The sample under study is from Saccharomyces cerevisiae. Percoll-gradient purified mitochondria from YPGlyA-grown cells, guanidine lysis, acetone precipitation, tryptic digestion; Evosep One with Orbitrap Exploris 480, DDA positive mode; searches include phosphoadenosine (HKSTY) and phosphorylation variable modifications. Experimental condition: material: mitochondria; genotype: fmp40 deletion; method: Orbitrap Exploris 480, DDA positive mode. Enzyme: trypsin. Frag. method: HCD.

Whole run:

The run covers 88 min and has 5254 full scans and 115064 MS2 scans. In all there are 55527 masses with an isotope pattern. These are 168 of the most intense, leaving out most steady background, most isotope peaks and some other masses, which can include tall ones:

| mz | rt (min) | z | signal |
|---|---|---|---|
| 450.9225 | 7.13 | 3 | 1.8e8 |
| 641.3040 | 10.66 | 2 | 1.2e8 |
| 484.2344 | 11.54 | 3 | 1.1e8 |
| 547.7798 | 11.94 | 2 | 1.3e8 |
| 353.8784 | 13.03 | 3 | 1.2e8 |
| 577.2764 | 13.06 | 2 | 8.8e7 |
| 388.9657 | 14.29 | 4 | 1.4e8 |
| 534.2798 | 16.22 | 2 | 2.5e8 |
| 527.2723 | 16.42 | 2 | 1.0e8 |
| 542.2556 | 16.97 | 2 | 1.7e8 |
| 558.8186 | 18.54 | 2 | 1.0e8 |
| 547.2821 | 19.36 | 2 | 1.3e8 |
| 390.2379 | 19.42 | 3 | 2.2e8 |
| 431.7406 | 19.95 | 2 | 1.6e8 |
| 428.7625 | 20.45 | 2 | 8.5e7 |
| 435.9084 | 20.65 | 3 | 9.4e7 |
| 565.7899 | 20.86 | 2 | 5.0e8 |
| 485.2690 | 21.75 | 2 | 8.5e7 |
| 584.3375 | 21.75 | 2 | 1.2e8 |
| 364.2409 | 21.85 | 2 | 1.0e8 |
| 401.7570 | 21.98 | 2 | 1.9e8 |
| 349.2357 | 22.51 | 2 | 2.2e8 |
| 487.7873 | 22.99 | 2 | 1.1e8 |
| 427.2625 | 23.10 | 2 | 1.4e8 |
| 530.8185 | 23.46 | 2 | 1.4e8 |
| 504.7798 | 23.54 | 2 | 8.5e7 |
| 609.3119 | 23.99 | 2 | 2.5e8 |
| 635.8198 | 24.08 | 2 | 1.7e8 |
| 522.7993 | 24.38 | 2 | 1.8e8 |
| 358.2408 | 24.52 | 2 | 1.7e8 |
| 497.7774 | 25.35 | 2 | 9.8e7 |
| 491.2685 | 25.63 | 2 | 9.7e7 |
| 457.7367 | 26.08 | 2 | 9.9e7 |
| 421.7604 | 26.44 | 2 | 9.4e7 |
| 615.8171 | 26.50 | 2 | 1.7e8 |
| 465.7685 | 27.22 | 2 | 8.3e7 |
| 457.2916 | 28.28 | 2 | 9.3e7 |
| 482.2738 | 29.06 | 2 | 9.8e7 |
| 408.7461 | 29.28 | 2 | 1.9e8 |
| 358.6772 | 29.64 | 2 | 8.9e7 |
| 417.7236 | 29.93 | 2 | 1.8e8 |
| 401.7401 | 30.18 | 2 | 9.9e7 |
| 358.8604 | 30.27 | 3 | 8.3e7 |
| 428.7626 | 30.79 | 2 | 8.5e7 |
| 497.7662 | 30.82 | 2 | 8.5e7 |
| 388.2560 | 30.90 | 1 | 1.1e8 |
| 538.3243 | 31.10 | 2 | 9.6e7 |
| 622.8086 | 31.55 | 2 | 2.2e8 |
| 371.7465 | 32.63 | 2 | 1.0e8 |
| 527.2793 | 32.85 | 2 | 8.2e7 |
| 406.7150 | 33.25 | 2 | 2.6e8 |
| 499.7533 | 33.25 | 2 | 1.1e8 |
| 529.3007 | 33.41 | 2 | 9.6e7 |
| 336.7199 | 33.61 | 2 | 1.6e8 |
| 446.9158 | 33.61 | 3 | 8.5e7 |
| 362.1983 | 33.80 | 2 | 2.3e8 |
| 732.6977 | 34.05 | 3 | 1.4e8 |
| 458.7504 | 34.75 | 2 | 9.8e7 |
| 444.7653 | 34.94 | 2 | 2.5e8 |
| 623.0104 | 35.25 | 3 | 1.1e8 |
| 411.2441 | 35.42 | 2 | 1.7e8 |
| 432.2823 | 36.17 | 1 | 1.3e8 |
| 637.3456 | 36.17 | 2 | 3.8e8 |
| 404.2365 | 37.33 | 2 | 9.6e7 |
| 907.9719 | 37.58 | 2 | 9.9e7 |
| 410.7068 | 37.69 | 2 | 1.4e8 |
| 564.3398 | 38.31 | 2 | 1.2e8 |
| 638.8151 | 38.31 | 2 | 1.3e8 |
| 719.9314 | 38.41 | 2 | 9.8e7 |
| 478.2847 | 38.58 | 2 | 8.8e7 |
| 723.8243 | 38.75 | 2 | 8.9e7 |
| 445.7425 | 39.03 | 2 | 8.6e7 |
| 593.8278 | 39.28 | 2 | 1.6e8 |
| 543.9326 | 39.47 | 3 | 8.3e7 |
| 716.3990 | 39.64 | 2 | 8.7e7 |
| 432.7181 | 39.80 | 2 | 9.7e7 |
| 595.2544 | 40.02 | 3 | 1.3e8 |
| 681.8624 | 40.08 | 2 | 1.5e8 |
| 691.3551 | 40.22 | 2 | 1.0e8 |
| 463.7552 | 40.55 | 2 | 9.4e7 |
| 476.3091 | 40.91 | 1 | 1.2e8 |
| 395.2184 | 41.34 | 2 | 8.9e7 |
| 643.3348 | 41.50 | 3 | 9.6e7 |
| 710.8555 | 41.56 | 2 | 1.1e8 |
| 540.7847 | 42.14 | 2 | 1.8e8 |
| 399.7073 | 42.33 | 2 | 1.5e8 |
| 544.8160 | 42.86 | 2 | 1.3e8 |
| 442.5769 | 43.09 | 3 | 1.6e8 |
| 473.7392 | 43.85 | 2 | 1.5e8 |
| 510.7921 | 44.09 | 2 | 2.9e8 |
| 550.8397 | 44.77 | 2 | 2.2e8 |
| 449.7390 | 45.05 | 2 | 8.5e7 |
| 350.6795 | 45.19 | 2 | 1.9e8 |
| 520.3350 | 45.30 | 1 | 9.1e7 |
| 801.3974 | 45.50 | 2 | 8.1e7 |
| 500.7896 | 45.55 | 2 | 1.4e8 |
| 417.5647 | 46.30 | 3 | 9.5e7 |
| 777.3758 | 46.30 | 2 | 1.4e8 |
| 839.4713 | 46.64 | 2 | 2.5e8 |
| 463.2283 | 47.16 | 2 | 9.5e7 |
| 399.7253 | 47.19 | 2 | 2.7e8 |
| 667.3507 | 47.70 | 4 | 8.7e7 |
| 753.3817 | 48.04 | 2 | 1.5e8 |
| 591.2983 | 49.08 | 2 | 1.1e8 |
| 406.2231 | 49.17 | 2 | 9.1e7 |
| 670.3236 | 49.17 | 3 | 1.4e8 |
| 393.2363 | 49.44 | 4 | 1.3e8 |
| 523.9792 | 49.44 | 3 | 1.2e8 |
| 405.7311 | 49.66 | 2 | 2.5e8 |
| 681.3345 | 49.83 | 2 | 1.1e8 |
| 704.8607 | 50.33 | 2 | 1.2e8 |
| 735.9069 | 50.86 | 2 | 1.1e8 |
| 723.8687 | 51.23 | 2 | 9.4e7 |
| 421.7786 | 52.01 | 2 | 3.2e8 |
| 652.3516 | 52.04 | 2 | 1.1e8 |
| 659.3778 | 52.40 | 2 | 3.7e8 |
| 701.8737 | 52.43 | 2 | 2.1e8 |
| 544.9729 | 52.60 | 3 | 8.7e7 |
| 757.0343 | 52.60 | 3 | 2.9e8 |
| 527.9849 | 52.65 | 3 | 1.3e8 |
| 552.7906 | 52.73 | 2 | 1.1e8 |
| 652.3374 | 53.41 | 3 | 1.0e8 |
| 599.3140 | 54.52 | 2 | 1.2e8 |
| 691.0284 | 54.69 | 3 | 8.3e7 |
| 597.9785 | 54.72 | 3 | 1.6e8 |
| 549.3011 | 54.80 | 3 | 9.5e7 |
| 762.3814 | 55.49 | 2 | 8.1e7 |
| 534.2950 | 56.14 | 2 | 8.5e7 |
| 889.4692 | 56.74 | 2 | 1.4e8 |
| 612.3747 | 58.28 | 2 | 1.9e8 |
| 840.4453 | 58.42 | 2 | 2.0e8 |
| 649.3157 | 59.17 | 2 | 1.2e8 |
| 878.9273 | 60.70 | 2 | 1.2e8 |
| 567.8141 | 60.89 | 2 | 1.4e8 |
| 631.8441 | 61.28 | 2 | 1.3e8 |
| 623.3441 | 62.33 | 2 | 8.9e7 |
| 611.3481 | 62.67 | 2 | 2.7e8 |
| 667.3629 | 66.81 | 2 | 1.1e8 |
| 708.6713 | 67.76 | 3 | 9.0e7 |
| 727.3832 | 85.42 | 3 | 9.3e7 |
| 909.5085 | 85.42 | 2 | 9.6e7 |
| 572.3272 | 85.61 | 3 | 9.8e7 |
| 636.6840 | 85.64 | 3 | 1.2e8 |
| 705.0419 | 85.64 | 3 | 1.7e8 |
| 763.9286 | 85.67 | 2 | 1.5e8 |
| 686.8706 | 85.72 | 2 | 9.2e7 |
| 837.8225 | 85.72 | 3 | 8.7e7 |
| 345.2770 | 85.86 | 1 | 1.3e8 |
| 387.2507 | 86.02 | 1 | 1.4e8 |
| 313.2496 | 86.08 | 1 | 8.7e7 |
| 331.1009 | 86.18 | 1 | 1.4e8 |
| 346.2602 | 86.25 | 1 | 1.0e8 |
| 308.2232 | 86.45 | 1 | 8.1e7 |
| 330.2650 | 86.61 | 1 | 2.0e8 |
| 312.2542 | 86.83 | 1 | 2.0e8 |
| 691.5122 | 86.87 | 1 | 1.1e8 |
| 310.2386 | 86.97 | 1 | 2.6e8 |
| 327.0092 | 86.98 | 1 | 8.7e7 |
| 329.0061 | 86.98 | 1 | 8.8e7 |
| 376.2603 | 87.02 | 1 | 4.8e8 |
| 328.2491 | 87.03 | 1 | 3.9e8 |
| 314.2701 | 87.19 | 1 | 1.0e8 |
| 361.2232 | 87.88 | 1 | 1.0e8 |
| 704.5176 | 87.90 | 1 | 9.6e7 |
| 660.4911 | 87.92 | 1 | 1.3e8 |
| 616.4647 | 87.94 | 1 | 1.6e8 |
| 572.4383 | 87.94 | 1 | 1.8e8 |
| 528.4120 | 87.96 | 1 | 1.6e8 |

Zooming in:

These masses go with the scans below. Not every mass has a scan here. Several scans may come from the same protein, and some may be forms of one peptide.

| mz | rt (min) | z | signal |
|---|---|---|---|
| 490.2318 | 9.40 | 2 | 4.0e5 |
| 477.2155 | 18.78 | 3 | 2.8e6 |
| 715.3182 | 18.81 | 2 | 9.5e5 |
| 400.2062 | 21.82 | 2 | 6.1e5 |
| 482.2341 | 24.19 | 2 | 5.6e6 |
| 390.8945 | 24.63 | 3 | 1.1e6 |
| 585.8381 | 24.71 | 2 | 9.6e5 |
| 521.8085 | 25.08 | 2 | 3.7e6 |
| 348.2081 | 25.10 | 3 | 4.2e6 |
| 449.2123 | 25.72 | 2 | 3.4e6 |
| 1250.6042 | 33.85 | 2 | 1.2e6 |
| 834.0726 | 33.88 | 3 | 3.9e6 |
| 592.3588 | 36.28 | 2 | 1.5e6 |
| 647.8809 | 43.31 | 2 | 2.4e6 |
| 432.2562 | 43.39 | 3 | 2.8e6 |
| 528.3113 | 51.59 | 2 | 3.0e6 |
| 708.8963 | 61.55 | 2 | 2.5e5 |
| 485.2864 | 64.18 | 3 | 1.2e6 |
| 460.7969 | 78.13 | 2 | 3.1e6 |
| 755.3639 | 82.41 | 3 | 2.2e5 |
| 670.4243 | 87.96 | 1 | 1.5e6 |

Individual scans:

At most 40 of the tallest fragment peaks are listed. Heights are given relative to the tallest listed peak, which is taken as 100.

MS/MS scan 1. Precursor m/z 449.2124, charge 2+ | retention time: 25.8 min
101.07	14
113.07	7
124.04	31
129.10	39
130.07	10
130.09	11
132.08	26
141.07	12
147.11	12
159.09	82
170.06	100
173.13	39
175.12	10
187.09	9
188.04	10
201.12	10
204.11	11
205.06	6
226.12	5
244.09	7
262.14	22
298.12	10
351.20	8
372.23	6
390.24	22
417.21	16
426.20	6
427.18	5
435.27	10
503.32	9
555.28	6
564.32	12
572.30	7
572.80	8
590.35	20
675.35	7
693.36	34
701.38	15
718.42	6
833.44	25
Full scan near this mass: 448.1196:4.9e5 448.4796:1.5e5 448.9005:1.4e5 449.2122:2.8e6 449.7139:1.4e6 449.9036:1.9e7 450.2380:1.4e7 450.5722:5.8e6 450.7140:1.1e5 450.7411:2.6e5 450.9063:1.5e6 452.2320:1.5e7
Proposed sequence: GM[+15.9949]EEFLR (probable)
Source protein: Protein ATP12, mitochondrial (ATP12, P22135)
Peaks accounted for: 141.07: b2-CH4SO | 175.12: y1 | 205.06: b2 | 417.21: parent-CH4SO(2+) | 435.27: y3 | 564.32: y4 | 675.35: y5-H2O | 693.36: y5
Likely co-fragmented peptide: WQSLDQSIKDK/3 at m/z 449.90, with 147.11: y1 | 262.14: y2 | 390.24: y3 | 503.32: y4 | 590.35: y5 | 718.42: y6 | 833.44: y7

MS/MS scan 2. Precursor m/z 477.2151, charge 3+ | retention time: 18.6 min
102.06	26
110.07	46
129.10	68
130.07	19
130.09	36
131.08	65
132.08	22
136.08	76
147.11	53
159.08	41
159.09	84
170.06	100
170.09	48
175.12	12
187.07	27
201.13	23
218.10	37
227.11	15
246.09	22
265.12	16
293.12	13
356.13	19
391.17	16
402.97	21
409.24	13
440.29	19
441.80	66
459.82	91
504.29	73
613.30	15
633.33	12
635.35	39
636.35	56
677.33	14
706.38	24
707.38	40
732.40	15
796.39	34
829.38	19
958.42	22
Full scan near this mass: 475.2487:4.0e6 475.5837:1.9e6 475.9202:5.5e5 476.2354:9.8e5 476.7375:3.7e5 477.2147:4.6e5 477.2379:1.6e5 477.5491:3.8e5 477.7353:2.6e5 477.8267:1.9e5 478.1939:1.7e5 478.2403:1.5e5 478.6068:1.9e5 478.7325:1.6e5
Proposed sequence: WGEVEDTHDVDK (probable)
Source protein: Protein ATP12, mitochondrial (ATP12, P22135)
Peaks accounted for: 102.06: immonium E | 110.07: immonium H | 129.10: y1-H2O | 130.09: y1-NH3 | 147.11: y1 | 159.09: immonium W | 613.30: y5 | 829.38: y7 | 958.42: y8

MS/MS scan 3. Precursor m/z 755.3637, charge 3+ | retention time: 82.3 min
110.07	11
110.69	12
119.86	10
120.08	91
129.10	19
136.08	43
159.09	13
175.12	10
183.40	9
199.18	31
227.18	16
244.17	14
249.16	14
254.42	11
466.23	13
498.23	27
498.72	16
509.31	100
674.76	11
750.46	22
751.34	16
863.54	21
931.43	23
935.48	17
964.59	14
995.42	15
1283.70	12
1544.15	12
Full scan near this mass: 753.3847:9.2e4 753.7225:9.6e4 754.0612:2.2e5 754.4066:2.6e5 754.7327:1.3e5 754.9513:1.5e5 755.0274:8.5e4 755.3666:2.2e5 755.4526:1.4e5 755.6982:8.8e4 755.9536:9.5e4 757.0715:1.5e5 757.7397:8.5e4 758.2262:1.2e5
Proposed sequence: YLDTDTLLVFSPM[+15.9949]NEFEGR as its M+1 isotope (uncertain)
Source protein: Protein ATP12, mitochondrial (ATP12, P22135), if the peptide is right
Peaks accounted for: 120.08: immonium F | 136.08: immonium Y | 249.16: a2 | 498.23: y8(2+) | 751.34: y6 | 935.48: b8 | 995.42: y8

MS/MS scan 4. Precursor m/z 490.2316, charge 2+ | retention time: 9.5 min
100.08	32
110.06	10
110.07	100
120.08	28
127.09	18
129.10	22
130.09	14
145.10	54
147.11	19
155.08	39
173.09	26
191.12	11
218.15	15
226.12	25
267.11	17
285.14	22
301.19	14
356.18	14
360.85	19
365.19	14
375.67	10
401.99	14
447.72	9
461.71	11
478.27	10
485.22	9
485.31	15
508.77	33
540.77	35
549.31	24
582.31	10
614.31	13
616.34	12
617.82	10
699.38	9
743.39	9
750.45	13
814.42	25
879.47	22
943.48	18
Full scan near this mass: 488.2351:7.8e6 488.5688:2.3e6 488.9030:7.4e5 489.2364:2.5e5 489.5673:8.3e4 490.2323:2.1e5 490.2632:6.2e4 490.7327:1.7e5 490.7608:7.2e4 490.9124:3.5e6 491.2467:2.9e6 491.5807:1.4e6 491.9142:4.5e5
Proposed sequence: TDM[+15.9949]DNIVR (uncertain)
Source protein: Protein ATP12, mitochondrial (ATP12, P22135), if the peptide is right
Peaks accounted for: 616.34: y5 | 699.38: y6-CH4SO
Likely co-fragmented peptide: ATAFHEAGHAIM[+15.9949]AK/3 at m/z 490.91, with 147.11: y1 | 173.09: b2 | 218.15: y2 | 365.19: y3 | 478.27: y4 | 743.39: y7 | 814.42: y8

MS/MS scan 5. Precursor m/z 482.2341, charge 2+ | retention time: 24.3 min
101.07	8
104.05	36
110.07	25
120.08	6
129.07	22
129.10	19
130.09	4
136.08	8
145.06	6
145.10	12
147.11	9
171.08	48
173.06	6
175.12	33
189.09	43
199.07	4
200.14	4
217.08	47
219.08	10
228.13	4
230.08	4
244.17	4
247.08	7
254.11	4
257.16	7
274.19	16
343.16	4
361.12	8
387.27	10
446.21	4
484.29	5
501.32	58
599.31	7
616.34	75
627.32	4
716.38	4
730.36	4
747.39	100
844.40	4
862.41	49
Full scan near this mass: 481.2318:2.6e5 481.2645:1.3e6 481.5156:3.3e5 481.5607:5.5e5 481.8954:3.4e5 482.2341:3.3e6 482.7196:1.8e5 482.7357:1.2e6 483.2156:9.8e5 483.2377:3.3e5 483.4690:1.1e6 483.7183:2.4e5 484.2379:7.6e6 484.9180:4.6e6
Proposed sequence: TDMDNIVR (secure)
Source protein: Protein ATP12, mitochondrial (ATP12, P22135)
Peaks accounted for: 104.05: immonium M | 175.12: y1 | 189.09: a2 | 199.07: b2-H2O | 200.14: internal NI-CO | 217.08: b2 | 219.08: internal DM-CO | 228.13: internal NI | 230.08: internal DN | 247.08: internal DM | 257.16: y2-NH3 | 274.19: y2 | 343.16: internal DNI | 361.12: internal MDN | 387.27: y3 | 484.29: y4-NH3 | 501.32: y4 | 599.31: y5-NH3 | 616.34: y5 | 730.36: y6-NH3 | 747.39: y6 | 844.40: y7-H2O | 862.41: y7

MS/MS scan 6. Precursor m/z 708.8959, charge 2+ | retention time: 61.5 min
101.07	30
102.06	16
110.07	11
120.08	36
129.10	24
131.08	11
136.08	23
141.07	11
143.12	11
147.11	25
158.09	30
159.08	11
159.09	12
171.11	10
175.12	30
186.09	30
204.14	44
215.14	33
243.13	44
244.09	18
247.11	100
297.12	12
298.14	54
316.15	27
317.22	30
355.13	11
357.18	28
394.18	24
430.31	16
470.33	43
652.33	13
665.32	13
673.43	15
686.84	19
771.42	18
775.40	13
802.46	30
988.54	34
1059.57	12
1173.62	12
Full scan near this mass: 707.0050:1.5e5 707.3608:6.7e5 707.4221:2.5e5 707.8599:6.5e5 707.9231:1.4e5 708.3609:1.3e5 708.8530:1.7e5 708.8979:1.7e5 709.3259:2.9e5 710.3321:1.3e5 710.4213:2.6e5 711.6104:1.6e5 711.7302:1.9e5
Proposed sequence: NAQN[+0.9840]ELYIPIIK (outside chance)
Source protein: Protein ATP12, mitochondrial (ATP12, P22135), if the peptide is right
Peaks accounted for: 101.07: immonium Q | 102.06: immonium E | 129.10: y1-H2O | 136.08: immonium Y | 147.11: y1 | 158.09: a2 | 186.09: b2 | 297.12: b3-NH3 | 470.33: y4

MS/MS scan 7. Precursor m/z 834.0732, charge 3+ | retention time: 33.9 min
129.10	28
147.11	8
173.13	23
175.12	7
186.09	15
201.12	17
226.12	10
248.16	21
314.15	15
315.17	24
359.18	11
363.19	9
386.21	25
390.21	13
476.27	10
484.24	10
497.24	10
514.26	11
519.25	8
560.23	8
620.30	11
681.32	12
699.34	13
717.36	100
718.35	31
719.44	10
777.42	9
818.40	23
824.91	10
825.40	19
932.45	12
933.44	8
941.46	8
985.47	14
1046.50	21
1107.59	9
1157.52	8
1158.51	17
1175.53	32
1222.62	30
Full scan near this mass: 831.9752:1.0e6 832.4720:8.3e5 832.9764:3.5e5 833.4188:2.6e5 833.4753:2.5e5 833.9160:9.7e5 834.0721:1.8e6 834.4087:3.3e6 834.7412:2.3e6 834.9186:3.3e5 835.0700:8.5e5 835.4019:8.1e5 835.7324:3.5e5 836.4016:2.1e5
Proposed sequence: SLNAQPLGTDNTIENNTPTETNR (secure)
Source protein: Protein ATP12, mitochondrial (ATP12, P22135)
Peaks accounted for: 173.13: a2 | 175.12: y1 | 186.09: internal NA | 201.12: b2 | 226.12: internal QP | 314.15: internal NAQ | 315.17: b3 | 359.18: y6(2+) | 386.21: b4 | 390.21: y3 | 484.24: internal PLGTD | 497.24: b5-NH3 | 514.26: b5 | 519.25: y4 | 620.30: y5 | 717.36: y6 | 818.40: y7 | 932.45: y8 | 985.47: y18-NH3(2+) | 1046.50: y9 | 1157.52: y10-H2O | 1158.51: y10-NH3 | 1175.53: y10

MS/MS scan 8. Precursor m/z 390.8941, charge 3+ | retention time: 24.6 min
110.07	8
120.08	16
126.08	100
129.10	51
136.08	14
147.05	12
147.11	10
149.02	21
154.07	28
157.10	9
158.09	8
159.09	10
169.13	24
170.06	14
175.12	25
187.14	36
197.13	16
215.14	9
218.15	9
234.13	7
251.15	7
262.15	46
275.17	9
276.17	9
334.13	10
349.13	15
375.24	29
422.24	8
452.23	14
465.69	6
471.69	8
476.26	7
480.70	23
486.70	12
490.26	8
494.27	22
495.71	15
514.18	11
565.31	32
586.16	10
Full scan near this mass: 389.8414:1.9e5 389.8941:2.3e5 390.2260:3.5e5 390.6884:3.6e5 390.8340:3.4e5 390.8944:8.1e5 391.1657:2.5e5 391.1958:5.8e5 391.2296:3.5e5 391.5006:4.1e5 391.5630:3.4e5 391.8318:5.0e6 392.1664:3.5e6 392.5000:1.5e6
Proposed sequence: IHTAAIAAFKQ (probable)
Source protein: Protein ATP12, mitochondrial (ATP12, P22135)
Peaks accounted for: 110.07: immonium H | 120.08: immonium F | 126.08: b2(2+) | 251.15: b2 | 275.17: y2 | 422.24: y3 | 476.26: b5-H2O | 494.27: b5

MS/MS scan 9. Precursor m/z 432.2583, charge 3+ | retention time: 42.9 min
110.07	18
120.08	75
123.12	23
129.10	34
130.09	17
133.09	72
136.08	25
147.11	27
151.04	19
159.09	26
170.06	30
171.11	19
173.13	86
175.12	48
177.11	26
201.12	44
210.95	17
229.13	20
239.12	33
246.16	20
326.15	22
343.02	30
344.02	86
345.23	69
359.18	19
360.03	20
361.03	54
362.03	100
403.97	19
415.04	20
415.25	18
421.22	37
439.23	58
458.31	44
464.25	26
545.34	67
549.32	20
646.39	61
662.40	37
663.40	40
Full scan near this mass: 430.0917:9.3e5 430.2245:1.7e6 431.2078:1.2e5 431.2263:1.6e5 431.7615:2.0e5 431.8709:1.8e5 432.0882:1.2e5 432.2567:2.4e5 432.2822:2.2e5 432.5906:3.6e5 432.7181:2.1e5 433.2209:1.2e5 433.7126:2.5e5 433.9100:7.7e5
Proposed sequence: THSLPLTSLVAR (secure)
Source protein: Protein ATP12, mitochondrial (ATP12, P22135)
Peaks accounted for: 110.07: immonium H | 175.12: y1 | 229.13: y2-NH3 | 239.12: b2 | 246.16: y2 | 326.15: b3 | 345.23: y3 | 415.25: internal LTSL | 421.22: b4-H2O | 439.23: b4 | 458.31: y4 | 545.34: y5 | 646.39: y6

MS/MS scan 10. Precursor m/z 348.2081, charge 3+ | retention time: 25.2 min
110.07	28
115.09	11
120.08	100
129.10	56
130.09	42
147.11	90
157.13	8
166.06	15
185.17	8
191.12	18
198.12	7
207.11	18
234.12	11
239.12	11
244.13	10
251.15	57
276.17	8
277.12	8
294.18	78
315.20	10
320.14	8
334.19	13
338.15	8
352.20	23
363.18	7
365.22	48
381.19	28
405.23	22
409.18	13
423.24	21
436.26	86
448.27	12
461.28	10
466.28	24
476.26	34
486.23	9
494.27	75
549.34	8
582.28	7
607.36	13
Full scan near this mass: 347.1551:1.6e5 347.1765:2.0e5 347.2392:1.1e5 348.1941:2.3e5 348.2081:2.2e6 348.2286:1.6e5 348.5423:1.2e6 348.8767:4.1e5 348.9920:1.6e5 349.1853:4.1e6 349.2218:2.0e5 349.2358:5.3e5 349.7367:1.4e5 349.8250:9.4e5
Relative to scan 8, the neutral mass is about 128.06 Da lighter. Recurring here: that scan's b2 and b5. Shifted by that mass: that scan's y2 to 147.11 (y1 here), y3 to 294.18 (y2 here).
Proposed sequence: IHTAAIAAFK (secure)
Source protein: Protein ATP12, mitochondrial (ATP12, P22135)
Peaks accounted for: 110.07: immonium H | 120.08: immonium F | 129.10: y1-H2O | 130.09: y1-NH3 | 147.11: y1 | 239.12: internal HT | 244.13: internal TAA | 251.15: b2 | 276.17: y2-H2O | 294.18: y2 | 334.19: b3-H2O | 352.20: b3 | 365.22: y3 | 381.19: internal HTAA | 405.23: b4-H2O | 423.24: b4 | 436.26: y4 | 466.28: a5 | 476.26: b5-H2O | 494.27: b5 | 549.34: y5 | 607.36: b6

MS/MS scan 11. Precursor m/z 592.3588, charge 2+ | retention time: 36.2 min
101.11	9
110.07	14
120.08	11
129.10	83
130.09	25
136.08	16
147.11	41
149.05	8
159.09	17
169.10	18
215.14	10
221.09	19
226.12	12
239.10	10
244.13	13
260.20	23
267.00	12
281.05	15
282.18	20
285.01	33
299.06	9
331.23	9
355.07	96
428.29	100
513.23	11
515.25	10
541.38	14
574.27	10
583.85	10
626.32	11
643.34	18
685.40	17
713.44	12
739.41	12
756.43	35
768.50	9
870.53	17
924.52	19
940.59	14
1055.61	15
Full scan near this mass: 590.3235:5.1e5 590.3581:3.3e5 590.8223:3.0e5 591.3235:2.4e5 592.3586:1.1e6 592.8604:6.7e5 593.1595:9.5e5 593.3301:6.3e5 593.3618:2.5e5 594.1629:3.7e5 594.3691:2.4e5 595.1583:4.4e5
Proposed sequence: KDTANLIPALK (secure)
Source protein: Protein ATP12, mitochondrial (ATP12, P22135)
Peaks accounted for: 101.11: a1 | 129.10: y1-H2O | 130.09: y1-NH3 | 147.11: y1 | 169.10: internal PA | 226.12: b2-H2O | 244.13: b2 | 260.20: y2 | 282.18: internal IPA | 331.23: y3 | 428.29: y4 | 513.23: b5-NH3 | 541.38: y5 | 583.85: parent-NH3(2+) | 626.32: b6-NH3 | 643.34: b6 | 739.41: b7-NH3 | 756.43: b7 | 768.50: y7 | 924.52: b9 | 940.59: y9 | 1055.61: y10

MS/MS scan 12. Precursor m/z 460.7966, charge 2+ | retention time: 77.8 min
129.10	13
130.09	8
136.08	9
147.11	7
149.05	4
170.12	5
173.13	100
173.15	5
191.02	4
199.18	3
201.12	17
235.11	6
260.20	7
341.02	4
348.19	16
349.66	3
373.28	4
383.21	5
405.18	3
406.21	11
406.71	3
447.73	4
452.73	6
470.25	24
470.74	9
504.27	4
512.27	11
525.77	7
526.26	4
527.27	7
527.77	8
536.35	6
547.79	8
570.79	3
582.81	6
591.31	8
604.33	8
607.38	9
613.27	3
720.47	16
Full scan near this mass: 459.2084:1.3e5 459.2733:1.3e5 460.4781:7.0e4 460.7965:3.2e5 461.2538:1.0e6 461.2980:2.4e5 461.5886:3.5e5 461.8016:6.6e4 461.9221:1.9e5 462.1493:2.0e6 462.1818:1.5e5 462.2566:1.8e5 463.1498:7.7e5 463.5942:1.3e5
Proposed sequence: SLLAYLLK (secure)
Source protein: Protein ATP12, mitochondrial (ATP12, P22135)
Peaks accounted for: 129.10: y1-H2O | 130.09: y1-NH3 | 136.08: immonium Y | 147.11: y1 | 173.13: a2 | 201.12: b2 | 235.11: internal AY | 260.20: y2 | 348.19: internal LAY | 373.28: y3 | 536.35: y4 | 607.38: y5 | 720.47: y6

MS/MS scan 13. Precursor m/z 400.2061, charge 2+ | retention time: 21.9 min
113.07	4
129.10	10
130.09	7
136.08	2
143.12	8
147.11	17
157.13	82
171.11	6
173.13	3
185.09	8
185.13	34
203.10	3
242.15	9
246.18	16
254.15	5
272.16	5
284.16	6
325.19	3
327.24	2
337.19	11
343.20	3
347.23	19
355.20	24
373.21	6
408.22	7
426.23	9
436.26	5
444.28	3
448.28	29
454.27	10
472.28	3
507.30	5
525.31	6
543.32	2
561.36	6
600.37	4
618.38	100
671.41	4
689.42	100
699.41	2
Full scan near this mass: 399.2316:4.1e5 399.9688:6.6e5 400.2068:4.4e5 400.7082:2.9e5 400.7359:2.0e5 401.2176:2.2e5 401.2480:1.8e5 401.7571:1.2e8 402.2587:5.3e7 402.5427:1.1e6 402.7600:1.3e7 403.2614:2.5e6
Proposed sequence: GMTYSIK (favoured)
Source protein: Phosphatidylserine decarboxylase proenzyme 1, mitochondrial (PSD1, P39006), if the peptide is right
Peaks accounted for: 129.10: y1-H2O | 130.09: y1-NH3 | 136.08: immonium Y | 147.11: y1 | 347.23: y3

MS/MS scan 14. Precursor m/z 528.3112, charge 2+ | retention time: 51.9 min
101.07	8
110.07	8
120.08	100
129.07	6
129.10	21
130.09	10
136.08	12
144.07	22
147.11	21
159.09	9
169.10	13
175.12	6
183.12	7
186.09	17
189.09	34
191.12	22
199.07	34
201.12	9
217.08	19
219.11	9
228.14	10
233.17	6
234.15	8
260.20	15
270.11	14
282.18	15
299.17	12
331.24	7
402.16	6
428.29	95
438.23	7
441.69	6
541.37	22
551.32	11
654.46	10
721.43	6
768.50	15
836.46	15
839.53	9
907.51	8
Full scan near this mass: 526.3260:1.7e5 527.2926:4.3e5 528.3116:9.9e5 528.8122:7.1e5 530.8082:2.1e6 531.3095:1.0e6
Compared with scan 11, this peptide measures about 128.10 Da lighter. Recurring here: that scan's y1, y2, y3, y4, y5 and y7.
Proposed sequence: DTANLIPALK (secure)
Source protein: Protein ATP12, mitochondrial (ATP12, P22135)
Peaks accounted for: 129.10: y1-H2O | 130.09: y1-NH3 | 147.11: y1 | 169.10: internal PA | 186.09: internal AN | 189.09: a2 | 199.07: b2-H2O | 217.08: b2 | 228.14: internal NL | 260.20: y2 | 270.11: b3-H2O | 282.18: internal IPA | 299.17: internal ANL | 331.24: y3 | 402.16: b4 | 428.29: y4 | 541.37: y5 | 654.46: y6 | 768.50: y7 | 839.53: y8

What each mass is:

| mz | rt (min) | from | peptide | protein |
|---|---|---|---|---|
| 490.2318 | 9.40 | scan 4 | TDM[+15.9949]DNIVR (uncertain) | ATP12, if the peptide is right |
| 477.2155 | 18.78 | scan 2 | WGEVEDTHDVDK | ATP12 |
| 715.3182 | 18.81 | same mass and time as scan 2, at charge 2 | WGEVEDTHDVDK | ATP12 |
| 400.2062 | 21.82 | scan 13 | GMTYSIK (uncertain) | PSD1, if the peptide is right |
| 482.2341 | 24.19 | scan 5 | TDMDNIVR | ATP12 |
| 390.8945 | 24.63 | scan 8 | IHTAAIAAFKQ | ATP12 |
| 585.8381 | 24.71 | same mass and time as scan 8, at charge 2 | IHTAAIAAFKQ | ATP12 |
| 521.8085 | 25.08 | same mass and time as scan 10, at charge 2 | IHTAAIAAFK | ATP12 |
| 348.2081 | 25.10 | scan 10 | IHTAAIAAFK | ATP12 |
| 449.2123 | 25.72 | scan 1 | GM[+15.9949]EEFLR | ATP12 |
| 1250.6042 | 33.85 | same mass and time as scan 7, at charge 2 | SLNAQPLGTDNTIENNTPTETNR | ATP12 |
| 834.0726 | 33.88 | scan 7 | SLNAQPLGTDNTIENNTPTETNR | ATP12 |
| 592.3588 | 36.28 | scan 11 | KDTANLIPALK | ATP12 |
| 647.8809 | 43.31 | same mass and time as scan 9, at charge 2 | THSLPLTSLVAR | ATP12 |
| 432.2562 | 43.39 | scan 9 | THSLPLTSLVAR | ATP12 |
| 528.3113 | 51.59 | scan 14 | DTANLIPALK | ATP12 |
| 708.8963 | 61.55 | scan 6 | NAQN[+0.9840]ELYIPIIK (only a guess) | ATP12, if the peptide is right |
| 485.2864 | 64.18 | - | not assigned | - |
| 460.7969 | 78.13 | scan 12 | SLLAYLLK | ATP12 |
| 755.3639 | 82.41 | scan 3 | YLDTDTLLVFSPM[+15.9949]NEFEGR as its M+1 isotope (uncertain) | ATP12, if the peptide is right |
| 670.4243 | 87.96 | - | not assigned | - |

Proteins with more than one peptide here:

- Scans 1, 2, 5, 7, 8, 9, 10, 11, 12 and 14: 10 peptides of Protein ATP12, mitochondrial (ATP12, P22135). These scans cover residues 24-46, 93-100, 113-124, 191-197, 266-284, 297-308 and 315-325 of its 325 residues. Scans 3, 4 and 6 may belong here too.